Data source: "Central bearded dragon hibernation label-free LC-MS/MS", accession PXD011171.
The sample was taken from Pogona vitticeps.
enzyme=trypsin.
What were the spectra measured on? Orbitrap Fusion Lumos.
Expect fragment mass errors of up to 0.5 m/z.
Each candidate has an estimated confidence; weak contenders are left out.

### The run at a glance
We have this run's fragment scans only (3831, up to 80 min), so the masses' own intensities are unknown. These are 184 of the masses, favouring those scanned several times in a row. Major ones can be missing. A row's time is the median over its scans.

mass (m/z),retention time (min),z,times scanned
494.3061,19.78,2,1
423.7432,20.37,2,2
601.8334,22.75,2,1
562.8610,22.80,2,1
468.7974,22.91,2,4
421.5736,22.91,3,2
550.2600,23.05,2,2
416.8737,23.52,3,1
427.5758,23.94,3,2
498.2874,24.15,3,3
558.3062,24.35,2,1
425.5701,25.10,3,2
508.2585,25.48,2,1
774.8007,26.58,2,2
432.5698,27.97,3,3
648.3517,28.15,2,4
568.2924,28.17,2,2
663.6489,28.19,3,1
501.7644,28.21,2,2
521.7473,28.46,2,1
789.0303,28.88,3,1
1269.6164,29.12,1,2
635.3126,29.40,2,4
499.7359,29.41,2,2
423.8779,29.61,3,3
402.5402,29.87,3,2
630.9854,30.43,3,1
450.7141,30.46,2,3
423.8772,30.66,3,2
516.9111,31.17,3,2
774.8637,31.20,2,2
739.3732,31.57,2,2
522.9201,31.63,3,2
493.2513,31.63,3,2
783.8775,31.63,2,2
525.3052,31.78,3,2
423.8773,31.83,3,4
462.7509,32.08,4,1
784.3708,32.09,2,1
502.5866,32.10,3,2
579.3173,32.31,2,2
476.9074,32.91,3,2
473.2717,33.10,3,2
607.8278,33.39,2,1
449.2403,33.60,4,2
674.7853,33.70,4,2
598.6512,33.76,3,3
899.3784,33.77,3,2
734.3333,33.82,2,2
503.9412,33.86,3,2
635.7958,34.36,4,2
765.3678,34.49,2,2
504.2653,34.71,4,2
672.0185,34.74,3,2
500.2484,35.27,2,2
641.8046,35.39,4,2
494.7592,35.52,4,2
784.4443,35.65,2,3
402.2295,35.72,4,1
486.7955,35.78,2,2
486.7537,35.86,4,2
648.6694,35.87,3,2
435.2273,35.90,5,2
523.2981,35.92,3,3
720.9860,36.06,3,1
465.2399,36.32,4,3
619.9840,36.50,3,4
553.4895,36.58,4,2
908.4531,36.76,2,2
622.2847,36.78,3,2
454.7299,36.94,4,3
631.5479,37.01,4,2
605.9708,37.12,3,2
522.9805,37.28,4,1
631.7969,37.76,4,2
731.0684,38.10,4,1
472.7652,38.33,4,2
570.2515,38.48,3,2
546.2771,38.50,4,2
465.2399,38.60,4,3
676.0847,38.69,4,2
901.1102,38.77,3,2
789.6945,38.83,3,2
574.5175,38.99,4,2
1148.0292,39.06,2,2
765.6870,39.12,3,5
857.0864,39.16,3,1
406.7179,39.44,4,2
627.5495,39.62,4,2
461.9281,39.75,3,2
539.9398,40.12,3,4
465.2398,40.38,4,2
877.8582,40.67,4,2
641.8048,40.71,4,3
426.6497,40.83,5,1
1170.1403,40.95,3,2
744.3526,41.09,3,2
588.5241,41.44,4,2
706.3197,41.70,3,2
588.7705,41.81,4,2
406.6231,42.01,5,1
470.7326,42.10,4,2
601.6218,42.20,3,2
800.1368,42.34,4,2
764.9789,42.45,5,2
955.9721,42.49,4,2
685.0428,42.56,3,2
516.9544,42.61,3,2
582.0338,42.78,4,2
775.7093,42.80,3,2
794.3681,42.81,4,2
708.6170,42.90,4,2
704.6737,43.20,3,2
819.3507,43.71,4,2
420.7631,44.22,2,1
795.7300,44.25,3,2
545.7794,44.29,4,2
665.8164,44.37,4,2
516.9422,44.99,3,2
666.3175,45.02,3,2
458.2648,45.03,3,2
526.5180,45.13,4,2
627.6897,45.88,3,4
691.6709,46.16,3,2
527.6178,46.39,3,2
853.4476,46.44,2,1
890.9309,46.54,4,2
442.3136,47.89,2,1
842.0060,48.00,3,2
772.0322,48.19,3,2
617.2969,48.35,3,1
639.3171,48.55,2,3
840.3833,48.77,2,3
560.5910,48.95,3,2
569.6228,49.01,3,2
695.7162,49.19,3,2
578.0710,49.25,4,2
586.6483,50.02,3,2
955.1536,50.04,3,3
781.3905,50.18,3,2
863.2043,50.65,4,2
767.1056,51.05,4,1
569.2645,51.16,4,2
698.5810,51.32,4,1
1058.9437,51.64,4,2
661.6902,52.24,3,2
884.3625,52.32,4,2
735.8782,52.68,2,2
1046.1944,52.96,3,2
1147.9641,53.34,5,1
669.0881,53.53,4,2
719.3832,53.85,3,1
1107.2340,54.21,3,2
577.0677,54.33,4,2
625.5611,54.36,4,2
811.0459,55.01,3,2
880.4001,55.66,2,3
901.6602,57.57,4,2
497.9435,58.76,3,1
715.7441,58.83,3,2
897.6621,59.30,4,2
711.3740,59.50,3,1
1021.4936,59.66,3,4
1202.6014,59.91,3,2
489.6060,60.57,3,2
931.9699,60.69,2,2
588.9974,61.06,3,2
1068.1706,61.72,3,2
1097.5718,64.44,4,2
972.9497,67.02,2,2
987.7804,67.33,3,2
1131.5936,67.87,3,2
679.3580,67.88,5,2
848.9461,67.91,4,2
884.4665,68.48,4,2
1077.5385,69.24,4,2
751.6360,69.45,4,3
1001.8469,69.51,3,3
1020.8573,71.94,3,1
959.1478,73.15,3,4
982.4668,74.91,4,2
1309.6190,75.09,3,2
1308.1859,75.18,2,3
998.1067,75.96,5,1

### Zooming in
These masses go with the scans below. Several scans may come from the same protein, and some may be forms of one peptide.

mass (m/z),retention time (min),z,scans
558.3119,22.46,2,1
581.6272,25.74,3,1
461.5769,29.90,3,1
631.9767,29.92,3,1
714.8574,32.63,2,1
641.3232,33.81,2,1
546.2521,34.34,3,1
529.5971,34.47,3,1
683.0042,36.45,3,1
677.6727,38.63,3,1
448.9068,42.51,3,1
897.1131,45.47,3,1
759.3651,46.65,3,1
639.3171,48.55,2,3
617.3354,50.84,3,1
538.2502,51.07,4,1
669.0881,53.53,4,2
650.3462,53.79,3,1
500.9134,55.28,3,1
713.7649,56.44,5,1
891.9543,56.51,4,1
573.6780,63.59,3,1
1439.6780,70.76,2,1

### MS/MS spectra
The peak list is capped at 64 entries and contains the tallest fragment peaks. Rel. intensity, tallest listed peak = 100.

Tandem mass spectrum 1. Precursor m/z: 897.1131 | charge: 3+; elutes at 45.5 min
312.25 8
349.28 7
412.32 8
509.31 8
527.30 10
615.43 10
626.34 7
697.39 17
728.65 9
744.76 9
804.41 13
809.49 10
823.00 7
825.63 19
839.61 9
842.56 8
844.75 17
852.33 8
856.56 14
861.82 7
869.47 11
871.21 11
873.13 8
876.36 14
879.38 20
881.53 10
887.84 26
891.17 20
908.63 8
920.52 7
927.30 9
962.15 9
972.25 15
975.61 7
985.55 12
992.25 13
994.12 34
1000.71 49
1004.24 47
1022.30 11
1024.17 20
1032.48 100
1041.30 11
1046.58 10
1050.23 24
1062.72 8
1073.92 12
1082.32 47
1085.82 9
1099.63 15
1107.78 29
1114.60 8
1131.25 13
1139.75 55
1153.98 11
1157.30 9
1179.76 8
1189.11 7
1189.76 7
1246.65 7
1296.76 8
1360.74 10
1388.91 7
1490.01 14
Matched peaks: {"1032.48": "y17²⁺", "1139.75": "y19²⁺", "1004.24": "y16²⁺", "1082.32": "y18²⁺", "825.63": "y21³⁺", "1099.63": "y9", "856.56": "y7", "985.55": "y8", "809.49": "y13²⁺", "615.43": "y5", "1360.74": "y11", "527.30": "b6 or y4-NH3", "728.65": "y6", "744.76": "y12²⁺", "412.32": "b5", "509.31": "b6-H2O", "908.63": "b17-H2O²⁺", "1189.11": "y20²⁺", "1246.65": "y10", "626.34": "b7"}
Best match: TGGPVDVGPEYEKNM[Oxidation]NEQIAKLQR
Probability correct: 0.99

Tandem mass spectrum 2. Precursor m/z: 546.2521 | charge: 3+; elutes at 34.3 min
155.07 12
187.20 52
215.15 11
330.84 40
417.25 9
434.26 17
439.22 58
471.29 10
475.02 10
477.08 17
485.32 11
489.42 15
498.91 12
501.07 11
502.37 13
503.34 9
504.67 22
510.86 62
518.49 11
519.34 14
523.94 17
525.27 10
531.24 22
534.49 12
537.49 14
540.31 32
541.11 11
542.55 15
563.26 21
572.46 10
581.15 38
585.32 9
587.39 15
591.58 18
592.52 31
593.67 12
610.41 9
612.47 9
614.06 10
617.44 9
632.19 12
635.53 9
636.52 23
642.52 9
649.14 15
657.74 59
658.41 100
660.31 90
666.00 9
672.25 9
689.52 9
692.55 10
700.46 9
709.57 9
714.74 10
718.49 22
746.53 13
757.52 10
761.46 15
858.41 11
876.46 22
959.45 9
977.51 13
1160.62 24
Matched peaks: {"660.31": "y5 or b7", "330.84": "b7²⁺", "540.31": "p-H2O³⁺", "876.46": "y7 or b9", "563.26": "y4", "434.26": "y3", "761.46": "y6 or b8", "489.42": "y8²⁺ or b10²⁺", "502.37": "b5", "977.51": "y8 or b10", "632.19": "y11²⁺", "485.32": "b5-NH3", "215.15": "a3", "858.41": "b9-H2O or y7-H2O", "417.25": "y3-NH3", "585.32": "b6-H2O", "959.45": "b10-H2O or y8-H2O"}
Best match: GKGMQTGTDTPEMQR
Probability correct: 0.99

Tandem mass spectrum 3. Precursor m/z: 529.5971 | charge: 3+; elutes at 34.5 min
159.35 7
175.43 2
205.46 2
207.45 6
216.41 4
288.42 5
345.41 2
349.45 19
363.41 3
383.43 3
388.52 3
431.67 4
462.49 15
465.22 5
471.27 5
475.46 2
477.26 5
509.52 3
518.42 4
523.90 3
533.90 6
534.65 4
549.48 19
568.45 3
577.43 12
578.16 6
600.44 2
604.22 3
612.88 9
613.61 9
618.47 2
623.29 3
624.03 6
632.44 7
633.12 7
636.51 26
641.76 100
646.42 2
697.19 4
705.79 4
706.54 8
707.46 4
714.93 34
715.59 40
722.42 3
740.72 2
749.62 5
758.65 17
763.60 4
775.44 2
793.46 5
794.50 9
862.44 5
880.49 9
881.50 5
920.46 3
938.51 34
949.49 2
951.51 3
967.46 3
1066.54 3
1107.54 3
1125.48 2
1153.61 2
Matched peaks: {"641.76": "y14²⁺", "938.51": "y10", "714.93": "y15²⁺", "636.51": "y6", "549.48": "y5", "349.45": "y3", "758.65": "y16²⁺", "462.49": "y4", "577.43": "y12²⁺", "880.49": "b10", "794.50": "y8", "612.88": "y13²⁺", "706.54": "b8", "159.35": "b2", "533.90": "y11²⁺", "793.46": "b9", "951.51": "b11", "363.41": "b4", "618.47": "y6-H2O", "1153.61": "y12", "1125.48": "b13"}
Best match: ASFGASKGSSASSISSR
Probability correct: 0.99

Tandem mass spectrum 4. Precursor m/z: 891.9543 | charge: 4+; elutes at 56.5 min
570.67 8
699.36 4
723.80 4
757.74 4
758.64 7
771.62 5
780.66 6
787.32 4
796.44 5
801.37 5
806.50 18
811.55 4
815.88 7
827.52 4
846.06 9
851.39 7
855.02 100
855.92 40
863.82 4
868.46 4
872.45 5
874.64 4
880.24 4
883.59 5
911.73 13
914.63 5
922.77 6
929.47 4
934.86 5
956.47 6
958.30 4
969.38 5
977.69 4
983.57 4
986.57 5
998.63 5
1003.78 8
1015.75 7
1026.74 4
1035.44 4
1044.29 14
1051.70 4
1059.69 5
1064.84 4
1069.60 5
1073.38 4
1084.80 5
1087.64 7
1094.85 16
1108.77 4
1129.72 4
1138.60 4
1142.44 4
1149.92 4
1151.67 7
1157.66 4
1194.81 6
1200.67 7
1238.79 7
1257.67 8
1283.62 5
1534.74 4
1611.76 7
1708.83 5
Matched peaks: {"855.02": "y16²⁺", "806.50": "y15²⁺", "911.73": "y17²⁺", "846.06": "y16-H2O²⁺", "1003.78": "y19²⁺", "1257.67": "y11", "1087.64": "b11", "1611.76": "y15", "1200.67": "y10", "1283.62": "b13", "986.57": "b10", "872.45": "b17²⁺", "1069.60": "b11-H2O", "1708.83": "y16", "977.69": "b19²⁺"}
Best match: ATKSPDEGAETPVYLALLPPGAEGPHGQYVSEKR
Probability correct: 0.90

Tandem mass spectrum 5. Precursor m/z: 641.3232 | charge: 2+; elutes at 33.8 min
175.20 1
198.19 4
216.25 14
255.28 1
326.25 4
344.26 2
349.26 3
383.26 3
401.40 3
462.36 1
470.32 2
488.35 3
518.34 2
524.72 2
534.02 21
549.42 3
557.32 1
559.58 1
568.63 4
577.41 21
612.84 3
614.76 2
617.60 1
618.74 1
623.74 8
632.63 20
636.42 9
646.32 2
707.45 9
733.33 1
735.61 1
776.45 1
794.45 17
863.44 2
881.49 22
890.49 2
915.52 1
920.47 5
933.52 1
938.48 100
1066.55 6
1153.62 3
Compared with scan 3, this peptide measures about 305.14 Da lighter. Shared peaks include that scan's y5, y6, y8, y10, y11²⁺, y12, y12²⁺ and y13²⁺. Shifted by that mass: that scan's b8 to 401.40 (b5 here), b9 to 488.35 (b6 here).
Matched peaks: {"938.48": "y10", "881.49": "y9", "534.02": "y11²⁺", "577.41": "y12²⁺", "632.63": "p-H2O²⁺", "794.45": "y8", "216.25": "b3", "636.42": "y6", "707.45": "y7", "1066.55": "y11", "920.47": "y10-H2O", "326.25": "b4-H2O", "198.19": "b3-H2O", "549.42": "y5", "401.40": "b5", "488.35": "b6", "1153.62": "y12", "349.26": "y3", "612.84": "y13²⁺", "383.26": "b5-H2O", "344.26": "b4", "470.32": "b6-H2O", "863.44": "y9-H2O", "933.52": "b11", "462.36": "y4", "557.32": "b7-H2O", "776.45": "y8-H2O", "915.52": "b11-H2O", "175.20": "y1"}
Best match: GASKGSSASSISSR
Probability correct: 0.99

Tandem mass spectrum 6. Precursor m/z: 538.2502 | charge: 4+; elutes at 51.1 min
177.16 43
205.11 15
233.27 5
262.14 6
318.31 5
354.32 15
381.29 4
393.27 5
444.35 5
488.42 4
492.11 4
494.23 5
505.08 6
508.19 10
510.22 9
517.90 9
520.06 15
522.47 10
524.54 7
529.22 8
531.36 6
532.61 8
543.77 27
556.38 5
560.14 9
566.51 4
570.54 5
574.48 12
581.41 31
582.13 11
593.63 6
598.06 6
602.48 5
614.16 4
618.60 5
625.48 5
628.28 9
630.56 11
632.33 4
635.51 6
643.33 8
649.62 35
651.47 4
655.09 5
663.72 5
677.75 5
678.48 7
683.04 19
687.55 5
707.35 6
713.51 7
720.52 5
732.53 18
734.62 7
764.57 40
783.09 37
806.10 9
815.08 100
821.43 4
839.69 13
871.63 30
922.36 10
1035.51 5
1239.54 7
Matched peaks: {"815.08": "y13²⁺", "177.16": "a2", "764.57": "y12²⁺", "649.62": "y16³⁺", "581.41": "y14³⁺", "871.63": "y14²⁺", "543.77": "y13³⁺", "683.04": "y11²⁺", "354.32": "y6²⁺", "205.11": "b2", "630.56": "y15³⁺", "508.19": "y4", "522.47": "b5", "806.10": "y13-H2O²⁺", "510.22": "y12³⁺", "262.14": "b3", "707.35": "y6", "393.27": "y3"}
Best match: GFGFITYC[Carbamidomethyl]RPEDAKDAM[Oxidation]R
Probability correct: 0.99

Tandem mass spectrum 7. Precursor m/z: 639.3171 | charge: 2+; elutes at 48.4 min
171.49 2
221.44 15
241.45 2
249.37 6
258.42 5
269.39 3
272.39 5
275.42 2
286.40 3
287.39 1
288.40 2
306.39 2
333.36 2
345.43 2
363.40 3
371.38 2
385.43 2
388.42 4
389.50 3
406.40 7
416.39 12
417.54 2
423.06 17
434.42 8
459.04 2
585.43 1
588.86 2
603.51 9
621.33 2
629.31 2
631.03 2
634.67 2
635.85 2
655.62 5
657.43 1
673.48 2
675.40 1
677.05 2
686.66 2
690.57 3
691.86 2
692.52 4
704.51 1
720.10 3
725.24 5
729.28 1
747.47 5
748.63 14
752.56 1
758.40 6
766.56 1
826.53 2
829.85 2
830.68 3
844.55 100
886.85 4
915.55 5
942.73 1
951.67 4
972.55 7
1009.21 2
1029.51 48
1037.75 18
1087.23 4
Matched peaks: {"844.55": "y8", "1029.51": "y11", "423.06": "y8²⁺", "221.44": "a2", "416.39": "b5-H2O", "603.51": "y5", "434.42": "b5", "972.55": "y10", "406.40": "a5", "249.37": "b2", "915.55": "y9", "747.47": "y7", "272.39": "y2", "690.57": "y6", "363.40": "b4", "288.40": "b3-H2O", "306.39": "b3", "826.53": "y8-H2O", "417.54": "b5-H2O 13C"}
Best match: TFGGAPGSPSFPR
Probability correct: 0.99

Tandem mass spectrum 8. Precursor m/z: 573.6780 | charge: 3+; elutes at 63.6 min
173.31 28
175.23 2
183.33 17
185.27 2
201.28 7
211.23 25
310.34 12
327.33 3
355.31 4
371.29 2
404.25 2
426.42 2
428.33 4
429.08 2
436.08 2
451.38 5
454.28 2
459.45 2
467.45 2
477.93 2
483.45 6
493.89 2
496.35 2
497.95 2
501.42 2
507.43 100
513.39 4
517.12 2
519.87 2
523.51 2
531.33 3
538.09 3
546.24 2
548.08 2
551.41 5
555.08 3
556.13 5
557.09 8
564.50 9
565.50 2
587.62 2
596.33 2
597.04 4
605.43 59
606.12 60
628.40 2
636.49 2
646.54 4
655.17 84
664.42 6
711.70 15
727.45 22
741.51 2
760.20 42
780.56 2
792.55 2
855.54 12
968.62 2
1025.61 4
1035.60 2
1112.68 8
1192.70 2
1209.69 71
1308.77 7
Matched peaks: {"507.43": "y13³⁺", "655.17": "y11²⁺", "1209.69": "y10", "605.43": "y10²⁺", "760.20": "y13²⁺", "173.31": "a2", "727.45": "y5", "711.70": "y12²⁺", "855.54": "y6", "564.50": "y4", "1112.68": "y9", "557.09": "y9²⁺", "201.28": "b2", "1308.77": "y11", "451.38": "y3", "1025.61": "y8", "513.39": "y8²⁺", "428.33": "y6²⁺", "175.23": "y1", "565.50": "y4 13C", "968.62": "y7"}
Best match: SLPIVPSGIKYLYLR
Probability correct: 0.99

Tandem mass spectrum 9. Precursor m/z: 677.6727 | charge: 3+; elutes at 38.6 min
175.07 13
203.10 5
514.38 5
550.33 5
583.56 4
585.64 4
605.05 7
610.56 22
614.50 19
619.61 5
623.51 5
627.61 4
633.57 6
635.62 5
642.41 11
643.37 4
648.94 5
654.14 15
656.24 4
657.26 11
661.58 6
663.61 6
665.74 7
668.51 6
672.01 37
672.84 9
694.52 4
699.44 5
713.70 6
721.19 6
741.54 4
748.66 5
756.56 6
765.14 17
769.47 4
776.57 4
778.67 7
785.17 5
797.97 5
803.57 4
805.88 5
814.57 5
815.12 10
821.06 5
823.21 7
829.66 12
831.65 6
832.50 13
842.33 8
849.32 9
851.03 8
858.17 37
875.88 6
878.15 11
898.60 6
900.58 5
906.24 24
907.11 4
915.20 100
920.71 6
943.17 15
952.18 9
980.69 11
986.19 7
Matched peaks: {"915.20": "y17²⁺", "858.17": "y16²⁺", "906.24": "y17-H2O²⁺ or b17-NH3²⁺", "610.56": "y17³⁺", "614.50": "y11²⁺", "765.14": "y14²⁺", "654.14": "y18³⁺", "943.17": "b18²⁺", "175.07": "a2", "829.66": "y15²⁺", "980.69": "y18²⁺", "815.12": "b15²⁺", "203.10": "b2"}
Best match: AMNGESVDGRQIRVDQAGK
Probability correct: 0.99

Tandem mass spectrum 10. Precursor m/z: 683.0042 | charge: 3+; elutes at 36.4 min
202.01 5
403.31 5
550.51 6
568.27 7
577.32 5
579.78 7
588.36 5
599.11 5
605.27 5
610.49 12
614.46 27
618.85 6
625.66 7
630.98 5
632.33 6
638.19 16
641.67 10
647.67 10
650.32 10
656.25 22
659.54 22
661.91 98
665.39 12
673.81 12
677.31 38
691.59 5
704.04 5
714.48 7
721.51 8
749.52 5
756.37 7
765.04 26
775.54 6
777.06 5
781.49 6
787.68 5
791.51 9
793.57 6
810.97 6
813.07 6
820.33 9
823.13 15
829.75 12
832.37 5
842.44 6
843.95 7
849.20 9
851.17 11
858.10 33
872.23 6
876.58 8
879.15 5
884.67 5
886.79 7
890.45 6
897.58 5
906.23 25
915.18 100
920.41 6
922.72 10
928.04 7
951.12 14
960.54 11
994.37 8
Relative to scan 9, the neutral mass is about 15.99 Da heavier. Recurring here: that scan's y11²⁺, y14²⁺, y15²⁺, y16²⁺, y17²⁺ and y17³⁺. Moved by the same mass, divided by the ion's charge: scan 9's b15²⁺ to 823.13, b18²⁺ to 951.12, y18³⁺ to 659.54.
Matched peaks: {"915.18": "y17²⁺", "677.31": "p-H2O³⁺", "858.10": "y16²⁺", "614.46": "y11²⁺", "765.04": "y14²⁺", "659.54": "y18³⁺", "638.19": "b12²⁺", "823.13": "b15²⁺", "951.12": "b18²⁺", "610.49": "y17³⁺", "829.75": "y15²⁺", "922.72": "b17²⁺", "820.33": "b8", "721.51": "y13²⁺", "403.31": "y4"}
Best match: AM[Oxidation]NGESVDGRQIRVDQAGK
Probability correct: 0.99

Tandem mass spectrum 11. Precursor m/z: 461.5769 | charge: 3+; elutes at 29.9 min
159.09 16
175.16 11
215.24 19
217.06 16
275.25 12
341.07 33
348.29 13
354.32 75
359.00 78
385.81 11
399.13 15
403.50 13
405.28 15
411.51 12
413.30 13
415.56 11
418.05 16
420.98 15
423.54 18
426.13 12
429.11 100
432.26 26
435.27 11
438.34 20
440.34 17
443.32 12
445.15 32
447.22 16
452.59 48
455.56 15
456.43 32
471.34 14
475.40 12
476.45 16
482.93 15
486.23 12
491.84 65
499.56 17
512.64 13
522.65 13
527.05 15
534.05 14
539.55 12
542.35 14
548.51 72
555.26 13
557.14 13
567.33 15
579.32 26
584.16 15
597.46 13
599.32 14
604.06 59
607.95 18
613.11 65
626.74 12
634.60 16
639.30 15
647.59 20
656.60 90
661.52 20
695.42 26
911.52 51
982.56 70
Matched peaks: {"656.60": "y11²⁺", "548.51": "y9²⁺", "982.56": "y8", "613.11": "y10²⁺", "491.84": "y8²⁺", "911.52": "y7", "456.43": "y7²⁺", "695.42": "y5", "438.34": "y3", "159.09": "b2", "567.33": "y4", "348.29": "y5²⁺", "275.25": "y2"}
Best match: ASEIASEKEYKK
Probability correct: 0.99

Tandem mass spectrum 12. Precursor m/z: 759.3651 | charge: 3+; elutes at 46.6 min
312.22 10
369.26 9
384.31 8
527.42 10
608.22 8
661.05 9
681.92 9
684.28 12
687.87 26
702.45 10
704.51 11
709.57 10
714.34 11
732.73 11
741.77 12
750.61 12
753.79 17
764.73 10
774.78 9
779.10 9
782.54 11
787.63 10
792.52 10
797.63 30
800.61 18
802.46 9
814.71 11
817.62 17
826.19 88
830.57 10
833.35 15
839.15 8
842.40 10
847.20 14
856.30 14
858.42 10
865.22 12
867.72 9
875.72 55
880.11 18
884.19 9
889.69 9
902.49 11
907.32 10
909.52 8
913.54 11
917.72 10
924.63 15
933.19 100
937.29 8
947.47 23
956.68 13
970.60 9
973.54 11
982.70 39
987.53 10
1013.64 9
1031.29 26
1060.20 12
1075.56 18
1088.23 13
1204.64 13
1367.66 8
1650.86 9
Compared with scan 1, the neutral mass is about 413.24 Da lighter. Shifted by that mass, divided by the ion's charge: that scan's y10 to 833.35 (y7 here), y11 to 947.47 (y8 here), y16²⁺ to 797.63 (y13²⁺ here), y17²⁺ to 826.19 (y14²⁺ here), y18²⁺ to 875.72 (y15²⁺ here).
Matched peaks: {"933.19": "y16²⁺", "826.19": "y14²⁺", "875.72": "y15²⁺", "982.70": "y17²⁺", "797.63": "y13²⁺", "687.87": "y18³⁺", "1031.29": "y18²⁺", "947.47": "y8", "1075.56": "y9", "833.35": "y7", "1204.64": "y10", "1088.23": "y20²⁺", "684.28": "y11²⁺ or y6-H2O", "973.54": "b18²⁺ or y17-H2O²⁺", "702.45": "y6", "527.42": "b6", "779.10": "b15-H2O²⁺", "1650.86": "y14", "909.52": "b10 or b17²⁺", "1367.66": "y11", "608.22": "b7-H2O"}
Best match: TGGPVDVGPEYEKNMNEQIAK
Probability correct: 0.99

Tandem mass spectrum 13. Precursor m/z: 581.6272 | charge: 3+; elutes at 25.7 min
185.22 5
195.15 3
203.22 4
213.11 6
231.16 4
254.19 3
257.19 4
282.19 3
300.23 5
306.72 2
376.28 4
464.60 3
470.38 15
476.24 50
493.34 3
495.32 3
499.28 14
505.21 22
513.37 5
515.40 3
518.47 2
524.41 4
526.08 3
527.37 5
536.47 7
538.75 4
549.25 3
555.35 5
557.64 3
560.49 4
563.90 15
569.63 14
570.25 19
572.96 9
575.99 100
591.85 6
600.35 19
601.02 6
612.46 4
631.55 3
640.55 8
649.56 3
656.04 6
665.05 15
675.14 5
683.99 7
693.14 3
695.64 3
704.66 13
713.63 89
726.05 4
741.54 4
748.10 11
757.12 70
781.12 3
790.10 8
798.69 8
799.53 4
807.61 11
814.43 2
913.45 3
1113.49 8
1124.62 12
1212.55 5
Matched peaks: {"575.99": "p-H2O³⁺", "713.63": "y12²⁺", "757.12": "y13²⁺", "476.24": "y12³⁺", "505.21": "y13³⁺", "600.35": "y10²⁺", "665.05": "y11²⁺", "499.28": "y13-H2O³⁺ or y13-NH3³⁺", "704.66": "y12-H2O²⁺", "807.61": "y14²⁺", "748.10": "y13-H2O²⁺", "1113.49": "b10-H2O", "536.47": "y9²⁺", "213.11": "b2-H2O", "513.37": "y4", "1212.55": "b11-H2O", "231.16": "b2", "376.28": "y3", "741.54": "y6", "612.46": "y5", "495.32": "y4-H2O"}
Best match: ETSPEQRSSEVHTKK
Probability correct: 0.99

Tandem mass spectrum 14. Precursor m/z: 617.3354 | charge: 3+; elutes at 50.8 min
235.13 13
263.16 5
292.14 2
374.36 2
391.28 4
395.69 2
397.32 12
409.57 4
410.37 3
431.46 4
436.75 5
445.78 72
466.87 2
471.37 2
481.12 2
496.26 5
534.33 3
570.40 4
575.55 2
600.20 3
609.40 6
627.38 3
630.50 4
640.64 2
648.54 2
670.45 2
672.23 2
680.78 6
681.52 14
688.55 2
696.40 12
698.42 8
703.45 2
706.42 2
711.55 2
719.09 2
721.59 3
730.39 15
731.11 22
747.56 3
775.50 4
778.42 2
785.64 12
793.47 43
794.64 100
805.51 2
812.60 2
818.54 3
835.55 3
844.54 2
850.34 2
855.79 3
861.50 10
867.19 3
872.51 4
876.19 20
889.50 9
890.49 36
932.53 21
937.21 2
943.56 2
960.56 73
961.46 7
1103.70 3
Matched peaks: {"794.64": "y15²⁺", "960.56": "b9", "793.47": "y7", "890.49": "y8", "932.53": "a9", "876.19": "y16²⁺", "730.39": "y14²⁺ or b6-NH3", "235.13": "a2", "785.64": "y15-H2O²⁺", "696.40": "y6", "397.32": "y7²⁺", "861.50": "a8", "889.50": "b8", "609.40": "y5", "263.16": "b2", "496.26": "y4", "775.50": "y7-H2O", "630.50": "y12²⁺", "818.54": "b7", "747.56": "b6", "1103.70": "y11"}
Best match: VYQVTRAAAPPSLSSFR
Probability correct: 0.99

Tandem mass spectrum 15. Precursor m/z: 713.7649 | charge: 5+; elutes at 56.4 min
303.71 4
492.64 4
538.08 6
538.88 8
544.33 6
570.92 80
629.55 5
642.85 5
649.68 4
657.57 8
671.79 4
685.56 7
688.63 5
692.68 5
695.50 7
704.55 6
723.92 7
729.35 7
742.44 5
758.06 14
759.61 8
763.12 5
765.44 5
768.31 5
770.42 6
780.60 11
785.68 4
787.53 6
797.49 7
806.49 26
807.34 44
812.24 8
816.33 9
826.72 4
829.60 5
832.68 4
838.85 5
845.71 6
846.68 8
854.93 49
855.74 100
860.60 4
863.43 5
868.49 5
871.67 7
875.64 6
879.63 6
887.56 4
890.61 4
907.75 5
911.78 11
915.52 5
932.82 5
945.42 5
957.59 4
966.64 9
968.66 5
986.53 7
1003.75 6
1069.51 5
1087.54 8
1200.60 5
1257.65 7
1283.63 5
The same neutral mass as scan 4, at another charge and at about the same time. Shared peaks include that scan's b11, b13, y10, y11, y15²⁺, y16²⁺, y17²⁺ and y19²⁺.
Matched peaks: {"854.93": "y16²⁺", "806.49": "y15²⁺", "758.06": "y14²⁺", "911.78": "y17²⁺", "780.60": "b15²⁺", "966.64": "y8", "816.33": "b16²⁺", "1087.54": "b11", "729.35": "b7", "723.92": "b14²⁺", "986.53": "b10", "1257.65": "y11", "1003.75": "y19²⁺", "544.33": "b11²⁺", "1200.60": "y10", "1069.51": "b11-H2O", "1283.63": "b13"}
Best match: ATKSPDEGAETPVYLALLPPGAEGPHGQYVSEKR
Probability correct: 0.90

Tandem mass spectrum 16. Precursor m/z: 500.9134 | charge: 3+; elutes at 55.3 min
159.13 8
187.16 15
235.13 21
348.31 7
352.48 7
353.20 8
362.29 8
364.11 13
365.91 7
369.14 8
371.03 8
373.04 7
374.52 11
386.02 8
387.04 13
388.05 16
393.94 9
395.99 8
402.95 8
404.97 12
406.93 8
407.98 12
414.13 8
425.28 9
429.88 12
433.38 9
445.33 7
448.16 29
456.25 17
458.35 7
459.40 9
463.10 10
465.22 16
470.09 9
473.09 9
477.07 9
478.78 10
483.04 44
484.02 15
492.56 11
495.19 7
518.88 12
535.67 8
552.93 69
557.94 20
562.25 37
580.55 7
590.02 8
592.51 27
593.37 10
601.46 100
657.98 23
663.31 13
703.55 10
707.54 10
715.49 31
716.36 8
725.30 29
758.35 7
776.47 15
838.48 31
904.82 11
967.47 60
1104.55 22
Matched peaks: {"601.46": "y9²⁺", "552.93": "y8²⁺", "967.47": "y7", "562.25": "y4", "838.48": "y6", "715.49": "y11²⁺", "448.16": "y3", "725.30": "y5", "657.98": "y10²⁺", "1104.55": "y8", "187.16": "b2", "776.47": "b7", "663.31": "b6", "470.09": "b8²⁺", "369.14": "y8³⁺ or a4", "159.13": "a2", "495.19": "p-H2O³⁺", "758.35": "b7-H2O"}
Best match: ADLPHELYNC[Carbamidomethyl]LR
Probability correct: 0.99

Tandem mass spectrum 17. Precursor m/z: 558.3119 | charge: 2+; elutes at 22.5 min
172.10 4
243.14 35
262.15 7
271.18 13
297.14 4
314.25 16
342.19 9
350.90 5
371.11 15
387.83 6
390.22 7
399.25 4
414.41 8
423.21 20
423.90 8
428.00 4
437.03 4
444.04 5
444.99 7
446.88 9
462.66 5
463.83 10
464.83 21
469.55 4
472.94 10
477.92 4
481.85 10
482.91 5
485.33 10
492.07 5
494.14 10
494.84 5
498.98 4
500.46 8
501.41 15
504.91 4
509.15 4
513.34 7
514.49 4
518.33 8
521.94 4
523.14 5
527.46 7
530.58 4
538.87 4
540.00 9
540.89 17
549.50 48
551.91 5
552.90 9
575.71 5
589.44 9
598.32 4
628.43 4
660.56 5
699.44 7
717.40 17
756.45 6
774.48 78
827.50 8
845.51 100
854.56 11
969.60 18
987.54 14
Matched peaks: {"845.51": "y9", "774.48": "y8", "549.50": "p-H2O²⁺", "243.14": "a4", "423.21": "y9²⁺", "969.60": "b12", "717.40": "y7", "314.25": "a5", "501.41": "y11²⁺ or y4-NH3", "271.18": "b4", "854.56": "b11", "472.94": "y10²⁺", "463.83": "y10-H2O²⁺", "485.33": "b12²⁺", "342.19": "b5", "589.44": "y5", "414.41": "y9-H2O²⁺", "518.33": "y4", "827.50": "y9-H2O", "699.44": "y7-H2O", "262.15": "y2", "390.22": "y3", "387.83": "y8²⁺", "756.45": "y8-H2O", "660.56": "y6", "399.25": "b6", "598.32": "b9", "172.10": "b3"}
Best match: GGGVAGGAAKKDK
Probability correct: 0.99

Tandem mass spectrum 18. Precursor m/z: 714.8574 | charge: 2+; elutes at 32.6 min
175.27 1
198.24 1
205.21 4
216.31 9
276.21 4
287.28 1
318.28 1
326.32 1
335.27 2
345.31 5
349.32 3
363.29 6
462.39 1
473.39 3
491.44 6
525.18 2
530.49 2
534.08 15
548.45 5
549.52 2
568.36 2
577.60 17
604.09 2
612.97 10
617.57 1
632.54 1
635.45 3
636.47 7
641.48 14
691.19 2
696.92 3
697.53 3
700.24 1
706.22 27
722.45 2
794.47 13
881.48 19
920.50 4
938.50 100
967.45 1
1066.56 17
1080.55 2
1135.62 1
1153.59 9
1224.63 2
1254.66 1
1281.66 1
Relative to scan 5, the neutral mass is about 147.07 Da heavier. Recurring here: that scan's y8, y9, y10, y11, y11²⁺, y12, y12²⁺ and y13²⁺. Shifted by that mass: scan 5's b3 to 363.29 (b4 here), b4 to 491.44 (b5 here), b5 to 548.45 (b6 here), b6 to 635.45 (b7 here), b11 to 1080.55 (b12 here).
Matched peaks: {"938.50": "y10", "706.22": "p-H2O²⁺", "881.48": "y9", "1066.56": "y11", "577.60": "y12²⁺", "534.08": "y11²⁺", "641.48": "y14²⁺", "794.47": "y8", "612.97": "y13²⁺", "1153.59": "y12", "636.47": "y6", "363.29": "b4", "491.44": "b5", "548.45": "b6", "205.21": "b2", "276.21": "b3", "920.50": "y10-H2O", "349.32": "y3", "473.39": "b5-H2O", "635.45": "b7", "1080.55": "b12", "568.36": "y12-H2O²⁺", "335.27": "a4", "530.49": "b6-H2O", "722.45": "b8", "1135.62": "y12-H2O", "462.39": "y4", "1254.66": "b14"}
Best match: FGASKGSSASSISSR
Probability correct: 0.99

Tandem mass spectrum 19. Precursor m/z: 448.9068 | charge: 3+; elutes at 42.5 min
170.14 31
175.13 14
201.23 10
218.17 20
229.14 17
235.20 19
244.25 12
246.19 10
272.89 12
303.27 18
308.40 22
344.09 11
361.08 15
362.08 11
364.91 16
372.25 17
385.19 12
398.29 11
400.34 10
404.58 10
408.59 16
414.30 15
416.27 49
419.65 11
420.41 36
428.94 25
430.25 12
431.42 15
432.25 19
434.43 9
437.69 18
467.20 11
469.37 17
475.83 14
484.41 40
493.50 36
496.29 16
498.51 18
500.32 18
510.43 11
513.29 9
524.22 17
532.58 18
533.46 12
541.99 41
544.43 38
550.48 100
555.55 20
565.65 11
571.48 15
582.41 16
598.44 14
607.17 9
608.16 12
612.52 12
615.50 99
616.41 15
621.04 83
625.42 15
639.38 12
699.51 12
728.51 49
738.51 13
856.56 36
Relative to scan 1, this peptide measures about 1344.62 Da lighter. Recurring here: that scan's y5, y6 and y7.
Matched peaks: {"550.48": "y9²⁺", "615.50": "y5", "728.51": "y6", "416.27": "y3", "544.43": "y4", "856.56": "y7", "493.50": "y8²⁺", "428.94": "y7²⁺", "308.40": "y5²⁺", "218.17": "a2", "303.27": "y2", "229.14": "b2-NH3", "364.91": "y6²⁺", "616.41": "y5 13C", "175.13": "y1", "272.89": "y4²⁺", "398.29": "y3-H2O", "246.19": "b2"}
Best match: NMNEQIAKLQR
Probability correct: 0.99

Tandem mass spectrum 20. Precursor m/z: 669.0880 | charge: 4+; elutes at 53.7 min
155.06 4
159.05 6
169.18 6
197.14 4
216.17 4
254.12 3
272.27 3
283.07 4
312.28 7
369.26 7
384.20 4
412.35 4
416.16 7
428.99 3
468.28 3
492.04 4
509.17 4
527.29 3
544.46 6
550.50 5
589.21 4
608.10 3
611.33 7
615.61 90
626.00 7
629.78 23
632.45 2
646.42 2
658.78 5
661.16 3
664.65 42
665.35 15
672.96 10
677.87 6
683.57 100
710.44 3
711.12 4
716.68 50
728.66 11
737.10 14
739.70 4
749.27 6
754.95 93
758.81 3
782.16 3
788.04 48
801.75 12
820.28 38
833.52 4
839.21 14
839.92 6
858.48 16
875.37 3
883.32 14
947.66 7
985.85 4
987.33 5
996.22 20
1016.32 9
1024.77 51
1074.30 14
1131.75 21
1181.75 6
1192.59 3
Relative to scan 1, the neutral mass is about 15.99 Da lighter. Shared peaks include scan 1's b5, y5, y6 and y8. Shifted by that mass, divided by the ion's charge: that scan's y12²⁺ to 737.10, y13²⁺ to 801.75, y16²⁺ to 996.22, y17²⁺ to 1024.77, y18²⁺ to 1074.30.
Matched peaks: {"683.57": "b8", "754.95": "y19³⁺", "615.61": "y5", "1024.77": "y17²⁺", "716.68": "y18³⁺", "788.04": "b15²⁺ or y20³⁺", "820.28": "y21³⁺", "1131.75": "y19²⁺", "996.22": "y16²⁺", "858.48": "y23³⁺", "737.10": "y12²⁺", "883.32": "y14²⁺", "839.21": "y22³⁺", "1074.30": "y18²⁺", "801.75": "y13²⁺", "728.66": "y6", "672.96": "y11²⁺", "947.66": "y15²⁺", "544.46": "y4", "550.50": "y9²⁺", "985.85": "y8", "412.35": "b5", "216.17": "b3", "527.29": "b6", "428.99": "y7²⁺"}
Best match: TGGPVDVGPEYEKNMNEQIAKLQR
Probability correct: 0.99

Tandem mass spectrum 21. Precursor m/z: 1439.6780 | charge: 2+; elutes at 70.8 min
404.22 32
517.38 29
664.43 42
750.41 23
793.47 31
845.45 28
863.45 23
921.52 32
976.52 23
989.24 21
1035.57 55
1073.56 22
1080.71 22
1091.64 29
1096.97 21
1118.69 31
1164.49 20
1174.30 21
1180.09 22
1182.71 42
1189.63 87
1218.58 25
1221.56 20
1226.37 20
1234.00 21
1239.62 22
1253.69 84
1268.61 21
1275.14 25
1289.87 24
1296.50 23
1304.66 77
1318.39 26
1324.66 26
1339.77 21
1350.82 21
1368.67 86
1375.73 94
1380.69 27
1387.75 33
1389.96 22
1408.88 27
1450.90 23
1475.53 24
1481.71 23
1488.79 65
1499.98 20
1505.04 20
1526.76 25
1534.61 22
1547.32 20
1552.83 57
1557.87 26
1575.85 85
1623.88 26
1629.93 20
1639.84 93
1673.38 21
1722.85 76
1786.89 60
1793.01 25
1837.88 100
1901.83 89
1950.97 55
Matched peaks: {"1639.84": "y14", "1901.83": "y16", "1368.67": "y11", "1253.69": "y10", "1786.89": "y15", "1552.83": "y13", "1035.57": "y8", "1182.71": "y9", "664.43": "y5", "921.52": "y7", "404.22": "y3", "793.47": "y6", "517.38": "y4", "1091.64": "b11", "845.45": "b9-H2O", "863.45": "b9", "750.41": "b8", "976.52": "b10", "1073.56": "b11-H2O", "1221.56": "b12-NH3"}
Best match: SAYQGAGDLLDFSLADAM[Oxidation]NQEFLQTR at M+1
Probability correct: 0.98

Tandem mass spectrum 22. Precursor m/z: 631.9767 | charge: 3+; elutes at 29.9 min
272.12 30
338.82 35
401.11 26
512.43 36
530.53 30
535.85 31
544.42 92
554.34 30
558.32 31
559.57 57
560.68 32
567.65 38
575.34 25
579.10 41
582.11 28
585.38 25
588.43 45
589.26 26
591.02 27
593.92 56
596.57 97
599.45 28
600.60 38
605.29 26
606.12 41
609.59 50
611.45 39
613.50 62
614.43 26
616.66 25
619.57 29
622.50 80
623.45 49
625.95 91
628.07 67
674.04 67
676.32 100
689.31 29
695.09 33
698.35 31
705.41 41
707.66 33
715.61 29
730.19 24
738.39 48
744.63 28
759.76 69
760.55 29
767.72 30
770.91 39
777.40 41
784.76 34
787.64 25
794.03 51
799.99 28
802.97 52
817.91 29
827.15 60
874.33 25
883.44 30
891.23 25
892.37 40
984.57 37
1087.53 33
Matched peaks: {"676.32": "y5", "625.95": "p-H2O³⁺", "827.15": "y15²⁺", "559.57": "b11²⁺", "777.40": "y6", "579.10": "y4", "892.37": "y7", "817.91": "y15-H2O²⁺", "891.23": "y16²⁺", "874.33": "y7-H2O", "787.64": "b15-H2O²⁺"}
Best match: IKGKGMQTGTDTPEM[Oxidation]QR
Probability correct: 0.90

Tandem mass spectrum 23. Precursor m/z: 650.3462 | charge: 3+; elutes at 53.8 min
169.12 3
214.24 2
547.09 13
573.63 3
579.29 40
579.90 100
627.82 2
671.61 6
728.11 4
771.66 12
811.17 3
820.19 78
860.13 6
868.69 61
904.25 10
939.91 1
Matched peaks: {"820.19": "y15²⁺", "868.69": "y16²⁺", "579.29": "b12²⁺ or y16³⁺", "547.09": "y15³⁺", "771.66": "y14²⁺", "904.25": "y17²⁺", "671.61": "y12²⁺", "728.11": "y13²⁺", "811.17": "y15-H2O²⁺", "214.24": "b3"}
Best match: AAAPPSLSSFRASYSAPLR
Probability correct: 0.99

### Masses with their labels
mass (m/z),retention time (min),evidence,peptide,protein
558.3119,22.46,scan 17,GGGVAGGAAKKDK,H1-10
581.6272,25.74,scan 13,ETSPEQRSSEVHTKK,DES
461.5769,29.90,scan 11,ASEIASEKEYKK,NEBL
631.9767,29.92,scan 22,IKGKGMQTGTDTPEM[Oxidation]QR,NEBL
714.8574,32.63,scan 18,FGASKGSSASSISSR,DES
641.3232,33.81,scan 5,GASKGSSASSISSR,DES
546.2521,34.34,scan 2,GKGMQTGTDTPEMQR,NEBL
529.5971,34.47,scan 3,ASFGASKGSSASSISSR,DES
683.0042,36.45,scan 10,AM[Oxidation]NGESVDGRQIRVDQAGK,Cold-inducible RNA-binding protein-like (A0A6J0U042)
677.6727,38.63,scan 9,AMNGESVDGRQIRVDQAGK,Cold-inducible RNA-binding protein-like (A0A6J0U042)
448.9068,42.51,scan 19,NMNEQIAKLQR,ATP5PF
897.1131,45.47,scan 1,TGGPVDVGPEYEKNM[Oxidation]NEQIAKLQR,ATP5PF
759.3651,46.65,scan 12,TGGPVDVGPEYEKNMNEQIAK,ATP5PF
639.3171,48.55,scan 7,TFGGAPGSPSFPR,DES
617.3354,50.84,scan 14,VYQVTRAAAPPSLSSFR,DES
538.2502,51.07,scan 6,GFGFITYC[Carbamidomethyl]RPEDAKDAM[Oxidation]R,Cold-inducible RNA-binding protein-like (A0A6J0U042)
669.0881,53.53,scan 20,TGGPVDVGPEYEKNMNEQIAKLQR,ATP5PF
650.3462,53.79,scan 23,AAAPPSLSSFRASYSAPLR,DES
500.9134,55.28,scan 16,ADLPHELYNC[Carbamidomethyl]LR,LUM
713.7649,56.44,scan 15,ATKSPDEGAETPVYLALLPPGAEGPHGQYVSEKR,a variant or close relative of carbonyl reductase (NADPH) (A0A6J0T904)
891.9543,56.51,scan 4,ATKSPDEGAETPVYLALLPPGAEGPHGQYVSEKR,a variant or close relative of carbonyl reductase (NADPH) (A0A6J0T904)
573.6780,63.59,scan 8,SLPIVPSGIKYLYLR,LUM
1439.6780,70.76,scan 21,SAYQGAGDLLDFSLADAM[Oxidation]NQEFLQTR at M+1,DES

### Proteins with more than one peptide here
- Scans 1, 12, 19 and 20: 3 peptides of ATP synthase-coupling factor 6, mitochondrial (ATP5PF, A0A6J0T9P9). These scans cover residues 59-82 of its 107 residues.
- Scans 2, 11 and 22: 3 peptides of Nebulette isoform X1 (NEBL, A0A6J0UBW4). These scans cover residues 564-580 and 584-595 of its 1030 residues.
- Scans 3, 5, 7, 13, 14, 18, 21 and 23: 8 peptides of Desmin (DES, A0A6J0THG0). These scans cover residues 17-97 and 422-436 of its 462 residues.
- Scans 6, 9 and 10: 2 peptides of Cold-inducible RNA-binding protein-like (LOC110081132, A0A6J0U042). These scans cover residues 48-84 of its 148 residues.
- Scans 8 and 16: 2 peptides of Lumican (LUM, A0A6J0SDF2). These scans cover residues 69-83 and 330-341 of its 349 residues.